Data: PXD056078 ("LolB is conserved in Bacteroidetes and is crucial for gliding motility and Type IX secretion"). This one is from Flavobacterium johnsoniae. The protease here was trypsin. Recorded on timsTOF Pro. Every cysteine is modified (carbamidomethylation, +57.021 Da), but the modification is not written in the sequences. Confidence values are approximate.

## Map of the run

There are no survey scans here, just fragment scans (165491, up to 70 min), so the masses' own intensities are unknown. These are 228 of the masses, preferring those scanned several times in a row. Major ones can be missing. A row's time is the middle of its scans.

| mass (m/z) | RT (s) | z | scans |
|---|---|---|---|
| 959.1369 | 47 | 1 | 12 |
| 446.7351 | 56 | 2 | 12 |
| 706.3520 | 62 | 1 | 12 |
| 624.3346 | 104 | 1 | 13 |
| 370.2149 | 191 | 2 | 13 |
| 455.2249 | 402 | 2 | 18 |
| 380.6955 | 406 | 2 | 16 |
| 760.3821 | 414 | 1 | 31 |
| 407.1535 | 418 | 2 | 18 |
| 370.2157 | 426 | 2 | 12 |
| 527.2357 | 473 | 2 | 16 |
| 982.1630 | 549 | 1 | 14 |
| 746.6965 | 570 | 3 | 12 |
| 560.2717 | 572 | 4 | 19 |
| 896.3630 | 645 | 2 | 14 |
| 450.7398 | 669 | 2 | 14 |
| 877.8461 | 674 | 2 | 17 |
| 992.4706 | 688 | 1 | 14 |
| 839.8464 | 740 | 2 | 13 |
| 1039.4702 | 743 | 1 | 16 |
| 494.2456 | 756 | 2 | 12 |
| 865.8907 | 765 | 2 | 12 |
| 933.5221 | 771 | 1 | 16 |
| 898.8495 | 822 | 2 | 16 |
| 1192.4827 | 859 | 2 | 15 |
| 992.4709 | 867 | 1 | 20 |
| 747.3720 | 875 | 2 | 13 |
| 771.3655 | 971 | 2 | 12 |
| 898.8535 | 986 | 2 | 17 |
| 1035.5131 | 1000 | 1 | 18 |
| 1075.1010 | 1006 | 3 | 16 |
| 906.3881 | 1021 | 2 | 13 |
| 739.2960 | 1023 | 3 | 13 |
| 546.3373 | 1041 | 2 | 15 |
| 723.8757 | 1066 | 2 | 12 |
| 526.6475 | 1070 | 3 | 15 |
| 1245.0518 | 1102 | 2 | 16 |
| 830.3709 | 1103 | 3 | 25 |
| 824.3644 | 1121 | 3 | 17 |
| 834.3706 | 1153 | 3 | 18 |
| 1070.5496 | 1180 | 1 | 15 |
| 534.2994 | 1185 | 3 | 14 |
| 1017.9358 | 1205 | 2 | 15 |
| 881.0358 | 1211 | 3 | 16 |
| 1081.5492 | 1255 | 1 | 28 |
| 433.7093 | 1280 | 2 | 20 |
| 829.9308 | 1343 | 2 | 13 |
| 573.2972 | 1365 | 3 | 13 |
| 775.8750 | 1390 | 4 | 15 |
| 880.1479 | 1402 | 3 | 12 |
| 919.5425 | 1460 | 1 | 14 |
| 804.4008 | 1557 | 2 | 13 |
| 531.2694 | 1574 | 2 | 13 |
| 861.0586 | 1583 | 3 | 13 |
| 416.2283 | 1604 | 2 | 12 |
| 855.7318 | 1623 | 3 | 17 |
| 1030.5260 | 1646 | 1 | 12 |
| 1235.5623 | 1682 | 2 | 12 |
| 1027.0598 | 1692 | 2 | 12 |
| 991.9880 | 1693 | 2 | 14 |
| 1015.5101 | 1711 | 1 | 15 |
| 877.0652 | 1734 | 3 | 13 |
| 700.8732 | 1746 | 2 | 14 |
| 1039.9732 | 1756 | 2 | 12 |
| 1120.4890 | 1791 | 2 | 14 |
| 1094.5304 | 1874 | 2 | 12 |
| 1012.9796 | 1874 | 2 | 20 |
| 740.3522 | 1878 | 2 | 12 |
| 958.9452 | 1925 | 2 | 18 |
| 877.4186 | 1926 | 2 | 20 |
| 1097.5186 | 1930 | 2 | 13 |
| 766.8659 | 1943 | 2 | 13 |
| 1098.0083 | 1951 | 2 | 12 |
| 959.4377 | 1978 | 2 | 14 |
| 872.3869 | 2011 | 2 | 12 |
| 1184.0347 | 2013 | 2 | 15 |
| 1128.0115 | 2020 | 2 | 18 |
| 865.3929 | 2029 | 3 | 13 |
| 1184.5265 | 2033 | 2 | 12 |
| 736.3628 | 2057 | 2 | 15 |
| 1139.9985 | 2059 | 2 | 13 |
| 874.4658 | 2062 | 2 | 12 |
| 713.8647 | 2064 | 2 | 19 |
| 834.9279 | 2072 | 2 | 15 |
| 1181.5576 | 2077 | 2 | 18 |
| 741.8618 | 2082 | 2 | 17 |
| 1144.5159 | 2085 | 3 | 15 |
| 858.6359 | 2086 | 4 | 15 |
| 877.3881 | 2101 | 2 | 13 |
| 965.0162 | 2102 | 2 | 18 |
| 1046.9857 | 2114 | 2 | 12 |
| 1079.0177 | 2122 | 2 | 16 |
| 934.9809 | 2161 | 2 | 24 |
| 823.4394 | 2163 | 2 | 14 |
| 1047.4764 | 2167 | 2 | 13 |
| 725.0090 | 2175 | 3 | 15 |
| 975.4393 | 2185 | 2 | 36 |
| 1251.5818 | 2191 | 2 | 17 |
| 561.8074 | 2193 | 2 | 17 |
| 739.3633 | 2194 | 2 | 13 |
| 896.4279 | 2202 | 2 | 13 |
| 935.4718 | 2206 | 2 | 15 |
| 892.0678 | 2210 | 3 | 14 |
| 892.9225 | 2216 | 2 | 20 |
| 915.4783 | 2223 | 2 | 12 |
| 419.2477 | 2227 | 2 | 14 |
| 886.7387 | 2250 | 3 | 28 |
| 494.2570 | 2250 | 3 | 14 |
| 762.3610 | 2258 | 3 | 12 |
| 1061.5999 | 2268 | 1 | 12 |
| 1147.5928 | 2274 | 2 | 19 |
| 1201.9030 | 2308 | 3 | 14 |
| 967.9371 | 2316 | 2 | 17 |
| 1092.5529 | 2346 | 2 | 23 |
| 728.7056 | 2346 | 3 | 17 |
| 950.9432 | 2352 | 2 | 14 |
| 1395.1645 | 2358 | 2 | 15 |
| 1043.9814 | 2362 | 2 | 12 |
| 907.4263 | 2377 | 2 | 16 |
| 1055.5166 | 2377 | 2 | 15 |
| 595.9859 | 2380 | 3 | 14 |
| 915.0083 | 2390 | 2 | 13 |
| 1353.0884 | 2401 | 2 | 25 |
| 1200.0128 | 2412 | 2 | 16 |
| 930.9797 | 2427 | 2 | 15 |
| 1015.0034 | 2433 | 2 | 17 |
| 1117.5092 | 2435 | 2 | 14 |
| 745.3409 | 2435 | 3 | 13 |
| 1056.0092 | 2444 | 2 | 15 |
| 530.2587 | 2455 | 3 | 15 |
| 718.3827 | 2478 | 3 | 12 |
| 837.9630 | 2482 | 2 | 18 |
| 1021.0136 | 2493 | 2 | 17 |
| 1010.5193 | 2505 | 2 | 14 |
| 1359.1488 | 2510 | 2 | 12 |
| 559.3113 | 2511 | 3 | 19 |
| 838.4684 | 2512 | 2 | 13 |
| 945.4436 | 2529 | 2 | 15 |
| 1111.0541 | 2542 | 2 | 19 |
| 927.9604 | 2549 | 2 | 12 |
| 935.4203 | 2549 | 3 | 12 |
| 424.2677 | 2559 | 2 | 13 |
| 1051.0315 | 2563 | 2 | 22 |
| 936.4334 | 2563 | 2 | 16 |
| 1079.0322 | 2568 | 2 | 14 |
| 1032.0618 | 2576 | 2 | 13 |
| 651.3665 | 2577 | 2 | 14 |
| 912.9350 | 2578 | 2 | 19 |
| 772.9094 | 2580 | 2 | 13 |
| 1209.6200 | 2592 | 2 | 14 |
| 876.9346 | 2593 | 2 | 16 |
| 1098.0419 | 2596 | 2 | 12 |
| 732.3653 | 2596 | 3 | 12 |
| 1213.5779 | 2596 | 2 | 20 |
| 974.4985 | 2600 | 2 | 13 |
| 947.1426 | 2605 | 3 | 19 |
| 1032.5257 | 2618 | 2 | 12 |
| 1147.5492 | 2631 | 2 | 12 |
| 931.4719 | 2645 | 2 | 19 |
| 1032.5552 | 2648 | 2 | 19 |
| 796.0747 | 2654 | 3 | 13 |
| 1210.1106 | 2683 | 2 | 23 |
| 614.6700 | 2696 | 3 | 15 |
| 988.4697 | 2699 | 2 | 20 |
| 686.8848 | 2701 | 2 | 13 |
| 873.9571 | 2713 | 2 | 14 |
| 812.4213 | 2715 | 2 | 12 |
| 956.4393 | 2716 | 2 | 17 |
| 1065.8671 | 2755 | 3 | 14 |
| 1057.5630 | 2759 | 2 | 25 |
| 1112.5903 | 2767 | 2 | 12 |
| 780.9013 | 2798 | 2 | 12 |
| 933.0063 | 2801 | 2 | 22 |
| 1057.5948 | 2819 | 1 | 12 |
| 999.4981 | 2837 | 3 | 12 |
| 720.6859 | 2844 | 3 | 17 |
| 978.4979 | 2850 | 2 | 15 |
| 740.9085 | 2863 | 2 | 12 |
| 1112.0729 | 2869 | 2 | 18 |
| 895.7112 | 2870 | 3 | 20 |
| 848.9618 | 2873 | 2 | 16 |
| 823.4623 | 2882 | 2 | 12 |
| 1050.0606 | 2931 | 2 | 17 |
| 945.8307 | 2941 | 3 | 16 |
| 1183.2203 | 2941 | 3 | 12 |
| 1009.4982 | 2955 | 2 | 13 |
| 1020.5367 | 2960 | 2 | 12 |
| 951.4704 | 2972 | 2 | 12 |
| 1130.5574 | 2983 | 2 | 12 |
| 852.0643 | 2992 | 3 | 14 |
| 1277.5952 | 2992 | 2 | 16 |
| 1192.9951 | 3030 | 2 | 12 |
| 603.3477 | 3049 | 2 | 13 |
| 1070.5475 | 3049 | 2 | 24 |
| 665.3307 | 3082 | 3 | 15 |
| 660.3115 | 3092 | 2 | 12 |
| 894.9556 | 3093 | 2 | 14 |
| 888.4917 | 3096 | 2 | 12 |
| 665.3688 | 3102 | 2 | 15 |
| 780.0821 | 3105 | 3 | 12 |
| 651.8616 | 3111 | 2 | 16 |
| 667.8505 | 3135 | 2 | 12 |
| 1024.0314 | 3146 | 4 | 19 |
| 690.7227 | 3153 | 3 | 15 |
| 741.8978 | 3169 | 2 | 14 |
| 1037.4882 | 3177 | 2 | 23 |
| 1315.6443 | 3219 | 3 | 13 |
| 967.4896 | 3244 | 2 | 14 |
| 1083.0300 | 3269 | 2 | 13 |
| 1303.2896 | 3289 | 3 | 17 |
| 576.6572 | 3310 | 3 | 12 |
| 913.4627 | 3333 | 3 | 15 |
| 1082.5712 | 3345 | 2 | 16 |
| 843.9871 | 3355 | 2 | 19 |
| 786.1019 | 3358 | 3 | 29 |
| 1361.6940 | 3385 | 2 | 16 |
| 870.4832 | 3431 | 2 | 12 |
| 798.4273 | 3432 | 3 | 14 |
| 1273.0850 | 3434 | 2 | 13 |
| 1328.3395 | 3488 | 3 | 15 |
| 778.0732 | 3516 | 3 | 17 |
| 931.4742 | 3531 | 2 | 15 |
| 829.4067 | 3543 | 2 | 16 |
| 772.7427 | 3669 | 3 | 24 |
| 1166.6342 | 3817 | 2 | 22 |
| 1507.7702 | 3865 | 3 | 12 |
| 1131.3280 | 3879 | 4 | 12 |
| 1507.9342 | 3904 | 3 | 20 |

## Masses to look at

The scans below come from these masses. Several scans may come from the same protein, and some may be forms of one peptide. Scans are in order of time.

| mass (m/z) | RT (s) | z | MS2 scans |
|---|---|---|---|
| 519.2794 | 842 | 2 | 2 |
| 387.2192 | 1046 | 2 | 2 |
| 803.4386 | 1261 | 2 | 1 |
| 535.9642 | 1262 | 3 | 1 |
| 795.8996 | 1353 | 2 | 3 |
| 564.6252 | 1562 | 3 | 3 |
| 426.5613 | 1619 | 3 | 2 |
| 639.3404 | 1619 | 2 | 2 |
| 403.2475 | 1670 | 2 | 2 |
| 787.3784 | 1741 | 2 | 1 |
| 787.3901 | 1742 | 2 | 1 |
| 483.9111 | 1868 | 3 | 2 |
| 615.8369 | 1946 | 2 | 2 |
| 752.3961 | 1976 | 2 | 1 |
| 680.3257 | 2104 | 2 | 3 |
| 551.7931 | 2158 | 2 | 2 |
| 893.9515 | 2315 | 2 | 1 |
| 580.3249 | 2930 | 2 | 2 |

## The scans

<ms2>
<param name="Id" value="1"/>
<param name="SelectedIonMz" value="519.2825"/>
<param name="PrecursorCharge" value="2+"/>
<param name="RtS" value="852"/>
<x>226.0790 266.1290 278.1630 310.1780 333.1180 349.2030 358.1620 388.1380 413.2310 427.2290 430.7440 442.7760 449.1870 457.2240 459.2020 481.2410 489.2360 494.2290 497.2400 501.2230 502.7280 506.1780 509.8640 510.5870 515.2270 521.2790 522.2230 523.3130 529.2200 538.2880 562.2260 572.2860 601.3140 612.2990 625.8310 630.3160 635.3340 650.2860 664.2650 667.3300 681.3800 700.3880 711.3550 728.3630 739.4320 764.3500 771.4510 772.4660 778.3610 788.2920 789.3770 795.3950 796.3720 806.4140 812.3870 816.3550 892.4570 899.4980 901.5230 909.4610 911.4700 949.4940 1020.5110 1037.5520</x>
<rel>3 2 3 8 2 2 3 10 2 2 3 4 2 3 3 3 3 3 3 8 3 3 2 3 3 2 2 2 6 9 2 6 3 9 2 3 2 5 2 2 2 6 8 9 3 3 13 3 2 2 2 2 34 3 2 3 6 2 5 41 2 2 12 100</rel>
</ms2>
Leading candidate: KIEEEVYK
Confidence: 98%
Lower-ranked matches: none close
Protein: Protein BatD (Fjoh_0718, A5FM10)
What each peak is: 1037.5520 parent; 909.4610 y7; 796.3720 y6; 388.1380 internal-EEE; 538.2880 y4; 711.3550 b6-NH3; 501.2230 internal-IEEE; 310.1780 y2; 358.1620 internal-EEV; 667.3300 y5; 778.3610 y6-H2O

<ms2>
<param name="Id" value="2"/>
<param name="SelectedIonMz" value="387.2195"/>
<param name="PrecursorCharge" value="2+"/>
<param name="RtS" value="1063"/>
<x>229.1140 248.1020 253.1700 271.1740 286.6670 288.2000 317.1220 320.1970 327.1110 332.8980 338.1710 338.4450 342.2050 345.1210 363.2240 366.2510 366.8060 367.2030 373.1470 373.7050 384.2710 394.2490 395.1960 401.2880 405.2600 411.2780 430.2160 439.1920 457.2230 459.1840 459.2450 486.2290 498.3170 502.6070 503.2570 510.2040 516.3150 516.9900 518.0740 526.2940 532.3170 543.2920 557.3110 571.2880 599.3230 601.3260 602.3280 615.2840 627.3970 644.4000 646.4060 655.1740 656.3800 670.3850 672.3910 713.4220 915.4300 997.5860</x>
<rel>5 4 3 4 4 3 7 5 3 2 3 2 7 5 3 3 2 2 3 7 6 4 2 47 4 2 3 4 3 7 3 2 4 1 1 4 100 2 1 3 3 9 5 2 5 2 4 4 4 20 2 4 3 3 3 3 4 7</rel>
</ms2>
Leading candidate: not identified

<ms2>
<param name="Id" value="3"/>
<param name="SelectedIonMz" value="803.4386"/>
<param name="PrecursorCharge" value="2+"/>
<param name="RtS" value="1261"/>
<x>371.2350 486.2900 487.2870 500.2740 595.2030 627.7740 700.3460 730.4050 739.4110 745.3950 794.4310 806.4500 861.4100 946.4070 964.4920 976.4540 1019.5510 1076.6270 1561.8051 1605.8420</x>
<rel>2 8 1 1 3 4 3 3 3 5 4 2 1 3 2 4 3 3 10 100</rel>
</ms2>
Leading candidate: KIEEEVYKTPIEK
Confidence: 90%
Lower-ranked matches: none close
Protein: Protein BatD (Fjoh_0718, A5FM10)
What each peak is: 486.2900 y4; 794.4310 parent-H2O(2+); 1019.5510 b8; 371.2350 b3; 500.2740 b4

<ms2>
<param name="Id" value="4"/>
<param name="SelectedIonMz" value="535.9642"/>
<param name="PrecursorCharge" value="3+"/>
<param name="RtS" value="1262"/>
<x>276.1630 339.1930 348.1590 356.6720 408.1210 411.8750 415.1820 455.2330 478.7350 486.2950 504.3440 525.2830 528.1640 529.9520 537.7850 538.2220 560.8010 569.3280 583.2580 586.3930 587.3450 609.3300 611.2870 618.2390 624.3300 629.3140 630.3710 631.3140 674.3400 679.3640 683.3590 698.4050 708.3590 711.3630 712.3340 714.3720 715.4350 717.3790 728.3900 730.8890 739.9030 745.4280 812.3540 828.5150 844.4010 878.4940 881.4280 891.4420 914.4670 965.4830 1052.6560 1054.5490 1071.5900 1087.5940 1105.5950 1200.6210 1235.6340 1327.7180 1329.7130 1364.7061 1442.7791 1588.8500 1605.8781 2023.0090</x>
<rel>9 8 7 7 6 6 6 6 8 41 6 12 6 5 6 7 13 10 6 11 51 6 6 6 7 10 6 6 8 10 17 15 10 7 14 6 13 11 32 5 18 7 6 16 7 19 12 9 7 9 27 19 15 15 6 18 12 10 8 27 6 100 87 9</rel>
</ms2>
Relative to scan 1, the neutral mass is about 568.32 Da heavier. Moved by the same mass: that scan's y2 to 878.4940 (y7 here), y5 to 1235.6340 (y10 here), y6 to 1364.7061 (y11 here).
Leading candidate: KIEEEVYKTPIEK
Confidence: 99%
Lower-ranked matches: none close
Protein: Protein BatD (Fjoh_0718, A5FM10)
What each peak is: 1605.8781 parent; 587.3450 y5; 486.2950 y4; 728.3900 b6; 1364.7061 y11; 878.4940 y7; 1200.6210 b10-NH3; 698.4050 y6-NH3; 715.4350 y6; 560.8010 b9(2+); 1235.6340 y10; 629.3140 b5; 569.3280 y5-H2O; 891.4420 b7; 674.3400 y11-NH3(2+); 711.3630 b6-NH3; 609.3300 b10(2+); 730.8890 y12-NH3(2+); 529.9520 parent-H2O(3+)

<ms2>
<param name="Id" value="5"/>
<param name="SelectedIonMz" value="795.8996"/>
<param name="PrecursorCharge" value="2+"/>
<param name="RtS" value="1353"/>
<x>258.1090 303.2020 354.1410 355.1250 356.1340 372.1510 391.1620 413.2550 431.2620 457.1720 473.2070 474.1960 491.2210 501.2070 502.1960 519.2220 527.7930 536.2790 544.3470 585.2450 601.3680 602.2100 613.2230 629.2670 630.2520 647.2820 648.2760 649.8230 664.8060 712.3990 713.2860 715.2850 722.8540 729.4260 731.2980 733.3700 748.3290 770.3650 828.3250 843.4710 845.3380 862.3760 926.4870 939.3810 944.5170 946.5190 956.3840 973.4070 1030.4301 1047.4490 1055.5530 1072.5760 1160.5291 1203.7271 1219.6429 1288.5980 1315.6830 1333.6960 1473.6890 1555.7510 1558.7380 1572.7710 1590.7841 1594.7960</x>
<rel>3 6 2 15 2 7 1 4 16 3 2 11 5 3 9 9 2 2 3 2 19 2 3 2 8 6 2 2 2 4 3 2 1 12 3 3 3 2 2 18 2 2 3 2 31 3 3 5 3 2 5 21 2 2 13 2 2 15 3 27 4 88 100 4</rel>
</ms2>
Leading candidate: QENFQTNQGIQGVK
Confidence: 99%
Lower-ranked matches: none close
Protein: Protein BatD (Fjoh_0718, A5FM10)
What each peak is: 1590.7841 parent; 944.5170 y9; 1072.5760 y10; 601.3680 y6; 843.4710 y8; 431.2620 y4; 1333.6960 y12; 355.1250 b3-NH3; 1219.6429 y11; 729.4260 y7; 519.2220 b4; 502.1960 b4-NH3; 630.2520 b5-NH3; 372.1510 b3; 647.2820 b5; 303.2020 y3; 1055.5530 y10-NH3; 973.4070 b8-NH3; 712.3990 y7-NH3; 731.2980 b6-NH3; 748.3290 b6; 501.2070 b4-H2O; 1030.4301 b9-NH3; 258.1090 b2; 544.3470 y5; 862.3760 b7; 1315.6830 y12-H2O; 1047.4490 b9; 354.1410 b3-H2O; 527.7930 y10-H2O(2+); 1160.5291 b10; 629.2670 b5-H2O; 845.3380 b7-NH3; 1288.5980 b11; 391.1620 internal-ENF; 722.8540 y13-H2O(2+)

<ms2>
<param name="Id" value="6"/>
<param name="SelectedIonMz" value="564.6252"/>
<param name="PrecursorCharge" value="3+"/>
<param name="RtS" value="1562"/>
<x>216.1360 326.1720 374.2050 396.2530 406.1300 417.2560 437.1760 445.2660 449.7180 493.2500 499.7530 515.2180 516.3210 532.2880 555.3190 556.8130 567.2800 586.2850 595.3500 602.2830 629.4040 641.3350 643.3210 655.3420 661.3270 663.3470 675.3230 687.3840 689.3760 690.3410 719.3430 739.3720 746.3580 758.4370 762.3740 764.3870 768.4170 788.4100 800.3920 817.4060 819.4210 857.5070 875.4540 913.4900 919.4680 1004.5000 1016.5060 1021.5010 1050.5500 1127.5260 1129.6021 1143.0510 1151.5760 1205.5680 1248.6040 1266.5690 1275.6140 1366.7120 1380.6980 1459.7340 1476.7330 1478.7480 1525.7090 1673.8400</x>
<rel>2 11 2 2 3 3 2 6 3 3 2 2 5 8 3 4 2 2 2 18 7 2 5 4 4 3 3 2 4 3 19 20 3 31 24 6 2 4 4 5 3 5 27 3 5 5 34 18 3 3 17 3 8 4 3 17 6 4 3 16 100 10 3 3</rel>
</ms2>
Leading candidate: SKPLDFEITEDRNK
Confidence: 99%
Lower-ranked matches: none close
Protein: Protein BatD (Fjoh_0718, A5FM10)
What each peak is: 1476.7330 y12; 875.4540 y7; 762.3740 y6; 602.2830 internal-PLDFE; 1459.7340 y12-NH3; 326.1720 internal-PLD; 532.2880 y4; 1151.5760 y9; 764.3870 b13-H2O(2+); 1275.6140 b11; 643.3210 y5-H2O; 1004.5000 y8; 817.4060 b7; 661.3270 y5; 800.3920 b7-NH3; 417.2560 y3; 690.3410 y11(2+); 1248.6040 y10-H2O; 567.2800 y9-H2O(2+); 216.1360 b2; 515.2180 internal-EDRN

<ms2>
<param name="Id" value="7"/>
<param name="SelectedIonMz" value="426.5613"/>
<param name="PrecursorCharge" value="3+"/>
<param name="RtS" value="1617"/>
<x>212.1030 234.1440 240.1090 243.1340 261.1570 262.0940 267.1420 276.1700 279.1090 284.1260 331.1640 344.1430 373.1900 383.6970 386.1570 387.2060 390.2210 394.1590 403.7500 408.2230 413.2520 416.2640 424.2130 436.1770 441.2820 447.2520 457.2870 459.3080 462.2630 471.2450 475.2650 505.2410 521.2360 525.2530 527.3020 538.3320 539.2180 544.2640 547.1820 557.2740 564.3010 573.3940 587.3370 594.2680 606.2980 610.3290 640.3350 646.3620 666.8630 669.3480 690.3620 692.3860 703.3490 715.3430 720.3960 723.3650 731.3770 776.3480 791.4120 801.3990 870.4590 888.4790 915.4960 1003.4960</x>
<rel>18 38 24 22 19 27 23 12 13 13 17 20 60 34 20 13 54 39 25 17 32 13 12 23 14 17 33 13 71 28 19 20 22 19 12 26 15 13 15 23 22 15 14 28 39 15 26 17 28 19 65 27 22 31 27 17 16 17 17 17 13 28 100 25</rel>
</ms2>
Leading candidate: FKNPTDIDLSK
Confidence: 99%
Lower-ranked matches: none close
Protein: Protein BatD (Fjoh_0718, A5FM10)
What each peak is: 462.2630 y4; 690.3620 y6; 373.1900 b3-NH3; 390.2210 b3; 234.1440 y2; 888.4790 y8; 557.2740 b10-H2O(2+); 703.3490 b6; 791.4120 y7; 870.4590 y8-H2O; 387.2060 y7-H2O(2+); 276.1700 b2

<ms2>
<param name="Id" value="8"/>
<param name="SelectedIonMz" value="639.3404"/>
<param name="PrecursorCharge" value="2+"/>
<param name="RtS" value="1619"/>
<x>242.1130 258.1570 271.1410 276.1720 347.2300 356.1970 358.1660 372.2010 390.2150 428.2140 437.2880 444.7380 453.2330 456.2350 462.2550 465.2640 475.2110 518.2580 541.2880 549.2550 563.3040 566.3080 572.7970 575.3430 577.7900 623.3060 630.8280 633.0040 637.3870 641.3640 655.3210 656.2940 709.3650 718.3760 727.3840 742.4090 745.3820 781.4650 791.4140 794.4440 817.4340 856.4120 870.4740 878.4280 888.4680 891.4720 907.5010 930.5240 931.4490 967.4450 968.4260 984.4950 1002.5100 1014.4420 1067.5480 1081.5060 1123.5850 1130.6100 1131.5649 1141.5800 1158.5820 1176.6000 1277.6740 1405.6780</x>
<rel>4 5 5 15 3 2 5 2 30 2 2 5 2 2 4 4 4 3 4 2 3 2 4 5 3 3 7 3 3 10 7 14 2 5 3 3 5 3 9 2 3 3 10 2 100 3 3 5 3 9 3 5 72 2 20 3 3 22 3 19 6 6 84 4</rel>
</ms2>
The same neutral mass as scan 7, at another charge and at about the same time. Shared peaks include that scan's b2, b3, y4, y7 and y8.
Leading candidate: FKNPTDIDLSK
Confidence: 99%
Lower-ranked matches: none close
Protein: Protein BatD (Fjoh_0718, A5FM10)
What each peak is: 888.4680 y8; 1277.6740 parent; 1002.5100 y9; 390.2150 b3; 1130.6100 y10; 276.1720 b2; 791.4140 y7; 630.8280 parent-NH3(2+); 984.4950 y9-H2O; 575.3430 y5; 444.7380 y8(2+); 258.1570 b2-H2O; 462.2550 y4; 931.4490 b8; 347.2300 y3; 1131.5649 b10; 372.2010 b3-H2O

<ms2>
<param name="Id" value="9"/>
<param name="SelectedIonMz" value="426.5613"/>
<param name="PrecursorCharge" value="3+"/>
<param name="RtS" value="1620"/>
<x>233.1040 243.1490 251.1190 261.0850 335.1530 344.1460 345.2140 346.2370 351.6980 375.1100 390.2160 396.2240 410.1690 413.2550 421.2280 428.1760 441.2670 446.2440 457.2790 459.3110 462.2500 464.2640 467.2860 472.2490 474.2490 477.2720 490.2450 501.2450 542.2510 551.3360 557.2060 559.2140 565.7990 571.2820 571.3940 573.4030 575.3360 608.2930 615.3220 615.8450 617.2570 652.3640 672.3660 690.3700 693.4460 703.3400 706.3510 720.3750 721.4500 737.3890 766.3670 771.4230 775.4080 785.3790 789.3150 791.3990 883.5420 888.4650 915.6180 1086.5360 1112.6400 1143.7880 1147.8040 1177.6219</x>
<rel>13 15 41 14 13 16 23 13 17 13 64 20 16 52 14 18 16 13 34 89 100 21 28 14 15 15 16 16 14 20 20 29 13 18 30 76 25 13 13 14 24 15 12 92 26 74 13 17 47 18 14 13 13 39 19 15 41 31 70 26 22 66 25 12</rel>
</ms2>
Same precursor as scan 7 and at about the same time. Recurring here: scan 7's b3, b6, y6, y7 and y8.
Leading candidate: FKNPTDIDLSK
Confidence: 99%
Lower-ranked matches: none close
Protein: Protein BatD (Fjoh_0718, A5FM10)
What each peak is: 462.2500 y4; 690.3700 y6; 703.3400 b6; 390.2160 b3; 888.4650 y8; 575.3360 y5; 571.2820 b5-NH3; 428.1760 internal-NPTD; 344.1460 internal-DID; 791.3990 y7; 565.7990 y10(2+); 672.3660 y6-H2O

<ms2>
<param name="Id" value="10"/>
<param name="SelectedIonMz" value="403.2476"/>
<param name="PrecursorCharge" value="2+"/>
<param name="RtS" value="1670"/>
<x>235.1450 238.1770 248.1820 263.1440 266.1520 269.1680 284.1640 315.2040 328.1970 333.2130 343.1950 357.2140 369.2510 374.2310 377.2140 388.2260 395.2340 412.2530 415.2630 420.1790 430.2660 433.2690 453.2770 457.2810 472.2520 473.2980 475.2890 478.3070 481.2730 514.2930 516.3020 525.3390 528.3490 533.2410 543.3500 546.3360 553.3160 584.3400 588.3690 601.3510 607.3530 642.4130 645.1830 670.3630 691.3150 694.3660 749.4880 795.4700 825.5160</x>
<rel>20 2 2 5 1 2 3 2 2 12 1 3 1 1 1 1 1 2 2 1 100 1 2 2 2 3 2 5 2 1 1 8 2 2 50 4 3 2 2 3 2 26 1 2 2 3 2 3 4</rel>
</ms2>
Leading candidate: YVIPSVK
Confidence: 99%
Lower-ranked matches: none close
Protein: Protein BatD (Fjoh_0718, A5FM10)
What each peak is: 430.2660 y4; 543.3500 y5; 642.4130 y6; 235.1450 a2; 333.2130 y3; 525.3390 y5-H2O; 412.2530 y4-H2O; 315.2040 y3-H2O

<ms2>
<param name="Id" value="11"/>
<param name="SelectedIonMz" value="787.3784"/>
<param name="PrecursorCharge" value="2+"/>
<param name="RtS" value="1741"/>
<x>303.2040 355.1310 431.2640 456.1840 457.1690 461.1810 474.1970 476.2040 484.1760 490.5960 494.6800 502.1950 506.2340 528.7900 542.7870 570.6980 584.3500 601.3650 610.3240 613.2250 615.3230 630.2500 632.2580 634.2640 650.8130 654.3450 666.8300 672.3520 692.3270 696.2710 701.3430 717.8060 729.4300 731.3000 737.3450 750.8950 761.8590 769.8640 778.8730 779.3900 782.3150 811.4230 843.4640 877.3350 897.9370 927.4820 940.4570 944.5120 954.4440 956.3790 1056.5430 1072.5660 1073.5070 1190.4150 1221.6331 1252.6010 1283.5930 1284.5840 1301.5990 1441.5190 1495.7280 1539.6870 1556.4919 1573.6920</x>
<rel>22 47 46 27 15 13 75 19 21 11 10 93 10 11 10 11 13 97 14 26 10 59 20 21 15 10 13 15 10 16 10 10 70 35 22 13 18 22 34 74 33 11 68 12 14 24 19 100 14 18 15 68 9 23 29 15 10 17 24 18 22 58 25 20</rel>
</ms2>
Compared with scan 5, this peptide measures about 17.04 Da lighter. Recurring here: that scan's y3, y4, y6, y7, y8, y9 and y10. Moved by the same mass: scan 5's b5 to 630.2500, b6 to 731.3000.
Leading candidate: [Gln->pyro-Glu]-QENFQTNQGIQGVK
Confidence: 99%
Lower-ranked matches: none close
Protein: Protein BatD (Fjoh_0718, A5FM10)
What each peak is: 944.5120 y9; 601.3650 y6; 502.1950 b4; 474.1970 a4; 729.4300 y7; 1072.5660 y10; 843.4640 y8; 630.2500 b5; 355.1310 b3; 431.2640 y4; 731.3000 b6; 778.8730 parent-NH3(2+); 613.2250 b5-NH3; 927.4820 y9-NH3; 303.2040 y3; 484.1760 b4-H2O; 956.3790 b8-NH3; 610.3240 y11(2+); 584.3500 y6-NH3

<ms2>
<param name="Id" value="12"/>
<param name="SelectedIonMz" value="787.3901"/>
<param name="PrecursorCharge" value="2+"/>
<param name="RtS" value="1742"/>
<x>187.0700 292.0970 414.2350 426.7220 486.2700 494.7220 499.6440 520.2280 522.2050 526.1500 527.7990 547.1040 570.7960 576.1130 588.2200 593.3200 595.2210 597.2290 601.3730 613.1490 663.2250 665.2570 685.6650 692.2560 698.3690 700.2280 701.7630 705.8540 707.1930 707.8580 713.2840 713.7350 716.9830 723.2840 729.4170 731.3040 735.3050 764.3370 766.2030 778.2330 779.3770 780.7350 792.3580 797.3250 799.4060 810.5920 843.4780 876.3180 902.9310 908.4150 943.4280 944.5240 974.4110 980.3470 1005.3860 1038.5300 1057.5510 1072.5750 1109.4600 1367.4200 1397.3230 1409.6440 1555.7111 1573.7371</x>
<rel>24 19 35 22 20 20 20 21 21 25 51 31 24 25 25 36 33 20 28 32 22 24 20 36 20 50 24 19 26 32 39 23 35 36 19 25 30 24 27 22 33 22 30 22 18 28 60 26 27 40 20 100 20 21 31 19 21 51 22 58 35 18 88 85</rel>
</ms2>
The same precursor as scan 11 and at about the same time. The peaks in common include that scan's b6, y6, y7, y8, y9 and y10.
Leading candidate: [Gln->pyro-Glu]-QENFQTNQGIQGVK
Confidence: 90%
Lower-ranked matches: none close
Protein: Protein BatD (Fjoh_0718, A5FM10)
What each peak is: 944.5240 y9; 843.4780 y8; 527.7990 y10-H2O(2+); 1072.5750 y10; 713.2840 b6-H2O; 414.2350 y4-NH3; 601.3730 y6; 731.3040 b6; 729.4170 y7; 1409.6440 b13-H2O

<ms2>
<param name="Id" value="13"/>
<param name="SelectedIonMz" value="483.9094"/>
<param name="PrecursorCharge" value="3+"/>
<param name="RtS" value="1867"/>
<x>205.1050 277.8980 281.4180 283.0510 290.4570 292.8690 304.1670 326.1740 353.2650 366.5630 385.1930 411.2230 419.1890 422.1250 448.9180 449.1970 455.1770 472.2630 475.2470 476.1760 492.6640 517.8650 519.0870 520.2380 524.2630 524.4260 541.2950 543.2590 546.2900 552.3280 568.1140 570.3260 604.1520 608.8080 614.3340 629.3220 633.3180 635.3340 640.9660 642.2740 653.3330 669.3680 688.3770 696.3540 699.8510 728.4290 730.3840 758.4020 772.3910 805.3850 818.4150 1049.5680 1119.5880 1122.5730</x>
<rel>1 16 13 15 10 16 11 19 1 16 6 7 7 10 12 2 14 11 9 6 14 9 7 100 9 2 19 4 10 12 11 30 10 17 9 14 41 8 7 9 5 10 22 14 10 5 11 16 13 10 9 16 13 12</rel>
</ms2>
Compared with scan 6, the neutral mass is about 242.15 Da lighter. Shifted by that mass: scan 6's y5 to 419.1890 (y3 here), y6 to 520.2380 (y4 here), y7 to 633.3180 (y5 here).
Leading candidate: SKPLDFEITEDR
Confidence: 90%
Lower-ranked matches: none close
Protein: Protein BatD (Fjoh_0718, A5FM10)
What each peak is: 520.2380 y4; 633.3180 y5; 688.3770 b6; 326.1740 internal-PLD; 541.2950 b5; 608.8080 y10-H2O(2+); 524.2630 b5-NH3; 419.1890 y3

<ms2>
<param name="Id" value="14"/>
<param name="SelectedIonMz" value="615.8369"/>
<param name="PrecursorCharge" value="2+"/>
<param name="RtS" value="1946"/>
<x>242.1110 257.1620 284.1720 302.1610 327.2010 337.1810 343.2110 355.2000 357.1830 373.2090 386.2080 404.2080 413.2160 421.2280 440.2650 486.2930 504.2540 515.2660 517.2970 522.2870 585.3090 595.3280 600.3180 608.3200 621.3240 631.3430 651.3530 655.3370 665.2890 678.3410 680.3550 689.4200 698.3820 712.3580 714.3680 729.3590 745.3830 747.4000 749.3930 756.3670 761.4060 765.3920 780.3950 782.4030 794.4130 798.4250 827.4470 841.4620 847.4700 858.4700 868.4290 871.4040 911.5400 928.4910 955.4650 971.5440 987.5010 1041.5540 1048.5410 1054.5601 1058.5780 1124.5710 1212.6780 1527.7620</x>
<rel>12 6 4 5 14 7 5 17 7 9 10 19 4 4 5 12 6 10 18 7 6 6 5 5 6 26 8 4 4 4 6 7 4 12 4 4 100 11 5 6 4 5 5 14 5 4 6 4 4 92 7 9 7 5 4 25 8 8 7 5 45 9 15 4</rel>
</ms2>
Leading candidate: ATSLLNNLEQK
Confidence: 99%
Lower-ranked matches: none close
Protein: Protein BatD (Fjoh_0718, A5FM10)
What each peak is: 745.3830 y6; 858.4700 y7; 1058.5780 y9; 631.3430 y5; 971.5440 y8; 404.2080 y3; 517.2970 y4; 355.2000 b4-H2O; 242.1110 b3-H2O; 486.2930 b5; 386.2080 y3-H2O; 373.2090 b4; 1041.5540 y9-NH3; 827.4470 b8; 257.1620 y2-H2O; 421.2280 y7-NH3(2+); 714.3680 b7

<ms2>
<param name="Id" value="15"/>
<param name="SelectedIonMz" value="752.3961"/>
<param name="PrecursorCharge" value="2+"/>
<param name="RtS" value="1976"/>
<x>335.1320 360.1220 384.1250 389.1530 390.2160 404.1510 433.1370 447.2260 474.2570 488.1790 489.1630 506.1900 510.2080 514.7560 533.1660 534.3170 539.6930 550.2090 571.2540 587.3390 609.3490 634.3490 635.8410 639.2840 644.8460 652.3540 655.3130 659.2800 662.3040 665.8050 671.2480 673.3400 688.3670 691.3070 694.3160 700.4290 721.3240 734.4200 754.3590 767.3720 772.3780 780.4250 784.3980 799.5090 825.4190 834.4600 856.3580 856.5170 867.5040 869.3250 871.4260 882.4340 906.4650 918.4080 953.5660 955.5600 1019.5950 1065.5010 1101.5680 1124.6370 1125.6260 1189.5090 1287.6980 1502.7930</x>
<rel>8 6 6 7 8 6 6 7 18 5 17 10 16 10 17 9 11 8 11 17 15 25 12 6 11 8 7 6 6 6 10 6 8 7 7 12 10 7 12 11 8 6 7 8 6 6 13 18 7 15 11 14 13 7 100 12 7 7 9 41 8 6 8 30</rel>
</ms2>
Leading candidate: SEYGNPGVIIETPK
Confidence: 90%
Lower-ranked matches: none close
Protein: Protein BatD (Fjoh_0718, A5FM10)
What each peak is: 953.5660 y9; 1124.6370 y11; 474.2570 y4; 856.5170 y8; 587.3390 y5; 700.4290 y6; 635.8410 y12-NH3(2+); 534.3170 y10(2+); 1287.6980 y12

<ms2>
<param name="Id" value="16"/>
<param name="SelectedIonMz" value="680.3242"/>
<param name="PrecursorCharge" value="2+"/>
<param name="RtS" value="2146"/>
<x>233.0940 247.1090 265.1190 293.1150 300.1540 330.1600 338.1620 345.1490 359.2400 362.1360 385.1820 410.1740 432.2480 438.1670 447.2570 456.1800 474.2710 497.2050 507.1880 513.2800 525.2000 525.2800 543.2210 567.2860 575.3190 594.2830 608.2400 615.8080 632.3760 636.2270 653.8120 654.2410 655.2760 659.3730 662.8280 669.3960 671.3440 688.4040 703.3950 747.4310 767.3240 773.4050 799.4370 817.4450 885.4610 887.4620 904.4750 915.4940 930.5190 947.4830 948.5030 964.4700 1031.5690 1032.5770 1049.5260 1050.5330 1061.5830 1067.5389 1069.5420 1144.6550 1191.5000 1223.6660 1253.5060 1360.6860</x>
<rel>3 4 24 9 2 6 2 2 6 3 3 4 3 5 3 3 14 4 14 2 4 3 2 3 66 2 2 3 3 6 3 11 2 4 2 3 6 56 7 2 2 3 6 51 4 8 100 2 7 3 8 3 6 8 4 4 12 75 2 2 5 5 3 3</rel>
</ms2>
Leading candidate: EYYSELTDIAR
Confidence: 99%
Lower-ranked matches: none close
Protein: Protein BatD (Fjoh_0718, A5FM10)
What each peak is: 904.4750 y8; 1067.5389 y9; 575.3190 y5; 688.4040 y6; 817.4450 y7; 265.1190 a2; 474.2710 y4; 654.2410 b5-H2O; 293.1150 b2; 799.4370 y7-H2O; 359.2400 y3; 438.1670 b3-H2O; 525.2000 b4-H2O; 1050.5330 y9-H2O M+1; 1049.5260 y9-H2O; 456.1800 b3; 615.8080 y10(2+); 767.3240 b6-H2O

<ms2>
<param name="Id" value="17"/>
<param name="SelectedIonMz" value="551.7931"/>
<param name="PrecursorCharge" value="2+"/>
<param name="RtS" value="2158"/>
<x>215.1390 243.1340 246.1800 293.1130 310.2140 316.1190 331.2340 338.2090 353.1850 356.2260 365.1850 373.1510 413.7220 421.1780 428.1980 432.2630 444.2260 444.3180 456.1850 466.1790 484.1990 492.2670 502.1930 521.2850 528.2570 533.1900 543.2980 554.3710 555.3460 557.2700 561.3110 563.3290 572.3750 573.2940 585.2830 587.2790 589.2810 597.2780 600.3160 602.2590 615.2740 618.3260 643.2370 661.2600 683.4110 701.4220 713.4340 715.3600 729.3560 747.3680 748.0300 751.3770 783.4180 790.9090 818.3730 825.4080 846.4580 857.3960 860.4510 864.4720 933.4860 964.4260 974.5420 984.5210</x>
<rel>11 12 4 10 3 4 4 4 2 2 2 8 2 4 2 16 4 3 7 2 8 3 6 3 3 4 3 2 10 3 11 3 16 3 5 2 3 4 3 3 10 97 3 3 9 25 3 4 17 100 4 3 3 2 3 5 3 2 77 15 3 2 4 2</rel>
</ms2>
Leading candidate: ELLEGEWVK
Confidence: 99%
Lower-ranked matches: none close
Protein: Protein BatD (Fjoh_0718, A5FM10)
What each peak is: 747.3680 y6; 618.3260 y5; 860.4510 y7; 729.3560 y6-H2O; 432.2630 y3; 243.1340 b2; 215.1390 a2; 561.3110 y4; 373.1510 internal-GEW; 502.1930 internal-EGEW; 338.2090 b3-H2O; 246.1800 y2; 600.3160 y5-H2O; 543.2980 y4-H2O; 857.3960 b7; 365.1850 y6-H2O(2+)

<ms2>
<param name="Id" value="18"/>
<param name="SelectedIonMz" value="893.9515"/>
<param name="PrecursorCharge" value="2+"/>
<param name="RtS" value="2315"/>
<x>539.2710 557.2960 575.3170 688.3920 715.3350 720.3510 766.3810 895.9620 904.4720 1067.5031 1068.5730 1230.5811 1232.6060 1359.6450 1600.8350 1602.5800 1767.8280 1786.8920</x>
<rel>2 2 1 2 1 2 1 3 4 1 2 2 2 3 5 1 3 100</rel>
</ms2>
Compared with scan 16, the neutral mass is about 427.25 Da heavier. Shared peaks include scan 16's y5, y6 and y8.
Leading candidate: GEIKEYYSELTDIAR
Confidence: 90%
Lower-ranked matches: none close
Protein: Protein BatD (Fjoh_0718, A5FM10)
What each peak is: 1786.8920 parent; 1600.8350 y13; 904.4720 y8; 1359.6450 y11; 720.3510 b6; 688.3920 y6; 1230.5811 y10; 557.2960 b5; 575.3170 y5

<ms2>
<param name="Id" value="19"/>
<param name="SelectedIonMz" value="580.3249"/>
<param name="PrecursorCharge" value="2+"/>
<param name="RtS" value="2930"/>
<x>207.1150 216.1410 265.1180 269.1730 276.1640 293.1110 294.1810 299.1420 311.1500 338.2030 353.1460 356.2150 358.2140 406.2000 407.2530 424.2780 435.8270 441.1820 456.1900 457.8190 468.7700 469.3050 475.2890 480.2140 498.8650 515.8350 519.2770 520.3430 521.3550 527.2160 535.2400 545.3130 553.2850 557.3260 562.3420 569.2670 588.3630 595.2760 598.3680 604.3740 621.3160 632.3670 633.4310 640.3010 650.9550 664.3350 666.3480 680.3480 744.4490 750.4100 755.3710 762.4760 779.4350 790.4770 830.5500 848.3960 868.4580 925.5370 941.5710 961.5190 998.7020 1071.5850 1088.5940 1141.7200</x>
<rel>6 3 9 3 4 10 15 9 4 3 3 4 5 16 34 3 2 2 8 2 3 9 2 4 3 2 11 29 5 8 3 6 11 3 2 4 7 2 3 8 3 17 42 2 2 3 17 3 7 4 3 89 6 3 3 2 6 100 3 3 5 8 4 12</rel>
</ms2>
Leading candidate: AYYEILLFK
Confidence: 99%
Lower-ranked matches: none close
Protein: Protein BatD (Fjoh_0718, A5FM10)
What each peak is: 925.5370 y7; 762.4760 y6; 633.4310 y5; 520.3430 y4; 406.2000 internal-YEI; 294.1810 y2; 519.2770 internal-YEIL; 293.1110 internal-YE; 469.3050 internal-EILL; 265.1180 internal-YE-CO; 1071.5850 y8-NH3; 527.2160 b4; 207.1150 a2; 356.2150 internal-EIL; 1088.5940 y8; 640.3010 b5

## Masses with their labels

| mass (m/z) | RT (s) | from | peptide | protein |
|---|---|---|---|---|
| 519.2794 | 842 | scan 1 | KIEEEVYK | Protein BatD (A5FM10) |
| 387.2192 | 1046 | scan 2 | no label | - |
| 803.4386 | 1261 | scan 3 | KIEEEVYKTPIEK | Protein BatD (A5FM10) |
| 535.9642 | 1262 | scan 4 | KIEEEVYKTPIEK | Protein BatD (A5FM10) |
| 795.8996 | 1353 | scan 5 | QENFQTNQGIQGVK | Protein BatD (A5FM10) |
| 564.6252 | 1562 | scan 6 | SKPLDFEITEDRNK | Protein BatD (A5FM10) |
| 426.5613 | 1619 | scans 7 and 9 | FKNPTDIDLSK | Protein BatD (A5FM10) |
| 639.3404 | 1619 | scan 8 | FKNPTDIDLSK | Protein BatD (A5FM10) |
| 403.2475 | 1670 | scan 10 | YVIPSVK | Protein BatD (A5FM10) |
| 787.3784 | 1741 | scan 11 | [Gln->pyro-Glu]-QENFQTNQGIQGVK | Protein BatD (A5FM10) |
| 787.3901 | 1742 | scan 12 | [Gln->pyro-Glu]-QENFQTNQGIQGVK | Protein BatD (A5FM10) |
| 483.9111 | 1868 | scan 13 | SKPLDFEITEDR | Protein BatD (A5FM10) |
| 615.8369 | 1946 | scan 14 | ATSLLNNLEQK | Protein BatD (A5FM10) |
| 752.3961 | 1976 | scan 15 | SEYGNPGVIIETPK | Protein BatD (A5FM10) |
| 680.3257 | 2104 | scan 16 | EYYSELTDIAR | Protein BatD (A5FM10) |
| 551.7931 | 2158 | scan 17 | ELLEGEWVK | Protein BatD (A5FM10) |
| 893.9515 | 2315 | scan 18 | GEIKEYYSELTDIAR | Protein BatD (A5FM10) |
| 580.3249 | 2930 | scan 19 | AYYEILLFK | Protein BatD (A5FM10) |

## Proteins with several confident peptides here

- Scans 1, 3, 4, 5, 6, 7, 8, 9, 10, 11, 12, 13, 14, 15, 16, 17, 18 and 19: 13 peptides of Protein BatD (Fjoh_0718, A5FM10). These scans cover residues 95-101, 174-197, 203-217, 274-287, 371-393, 436-446, 467-480 and 498-506 of its 543 residues.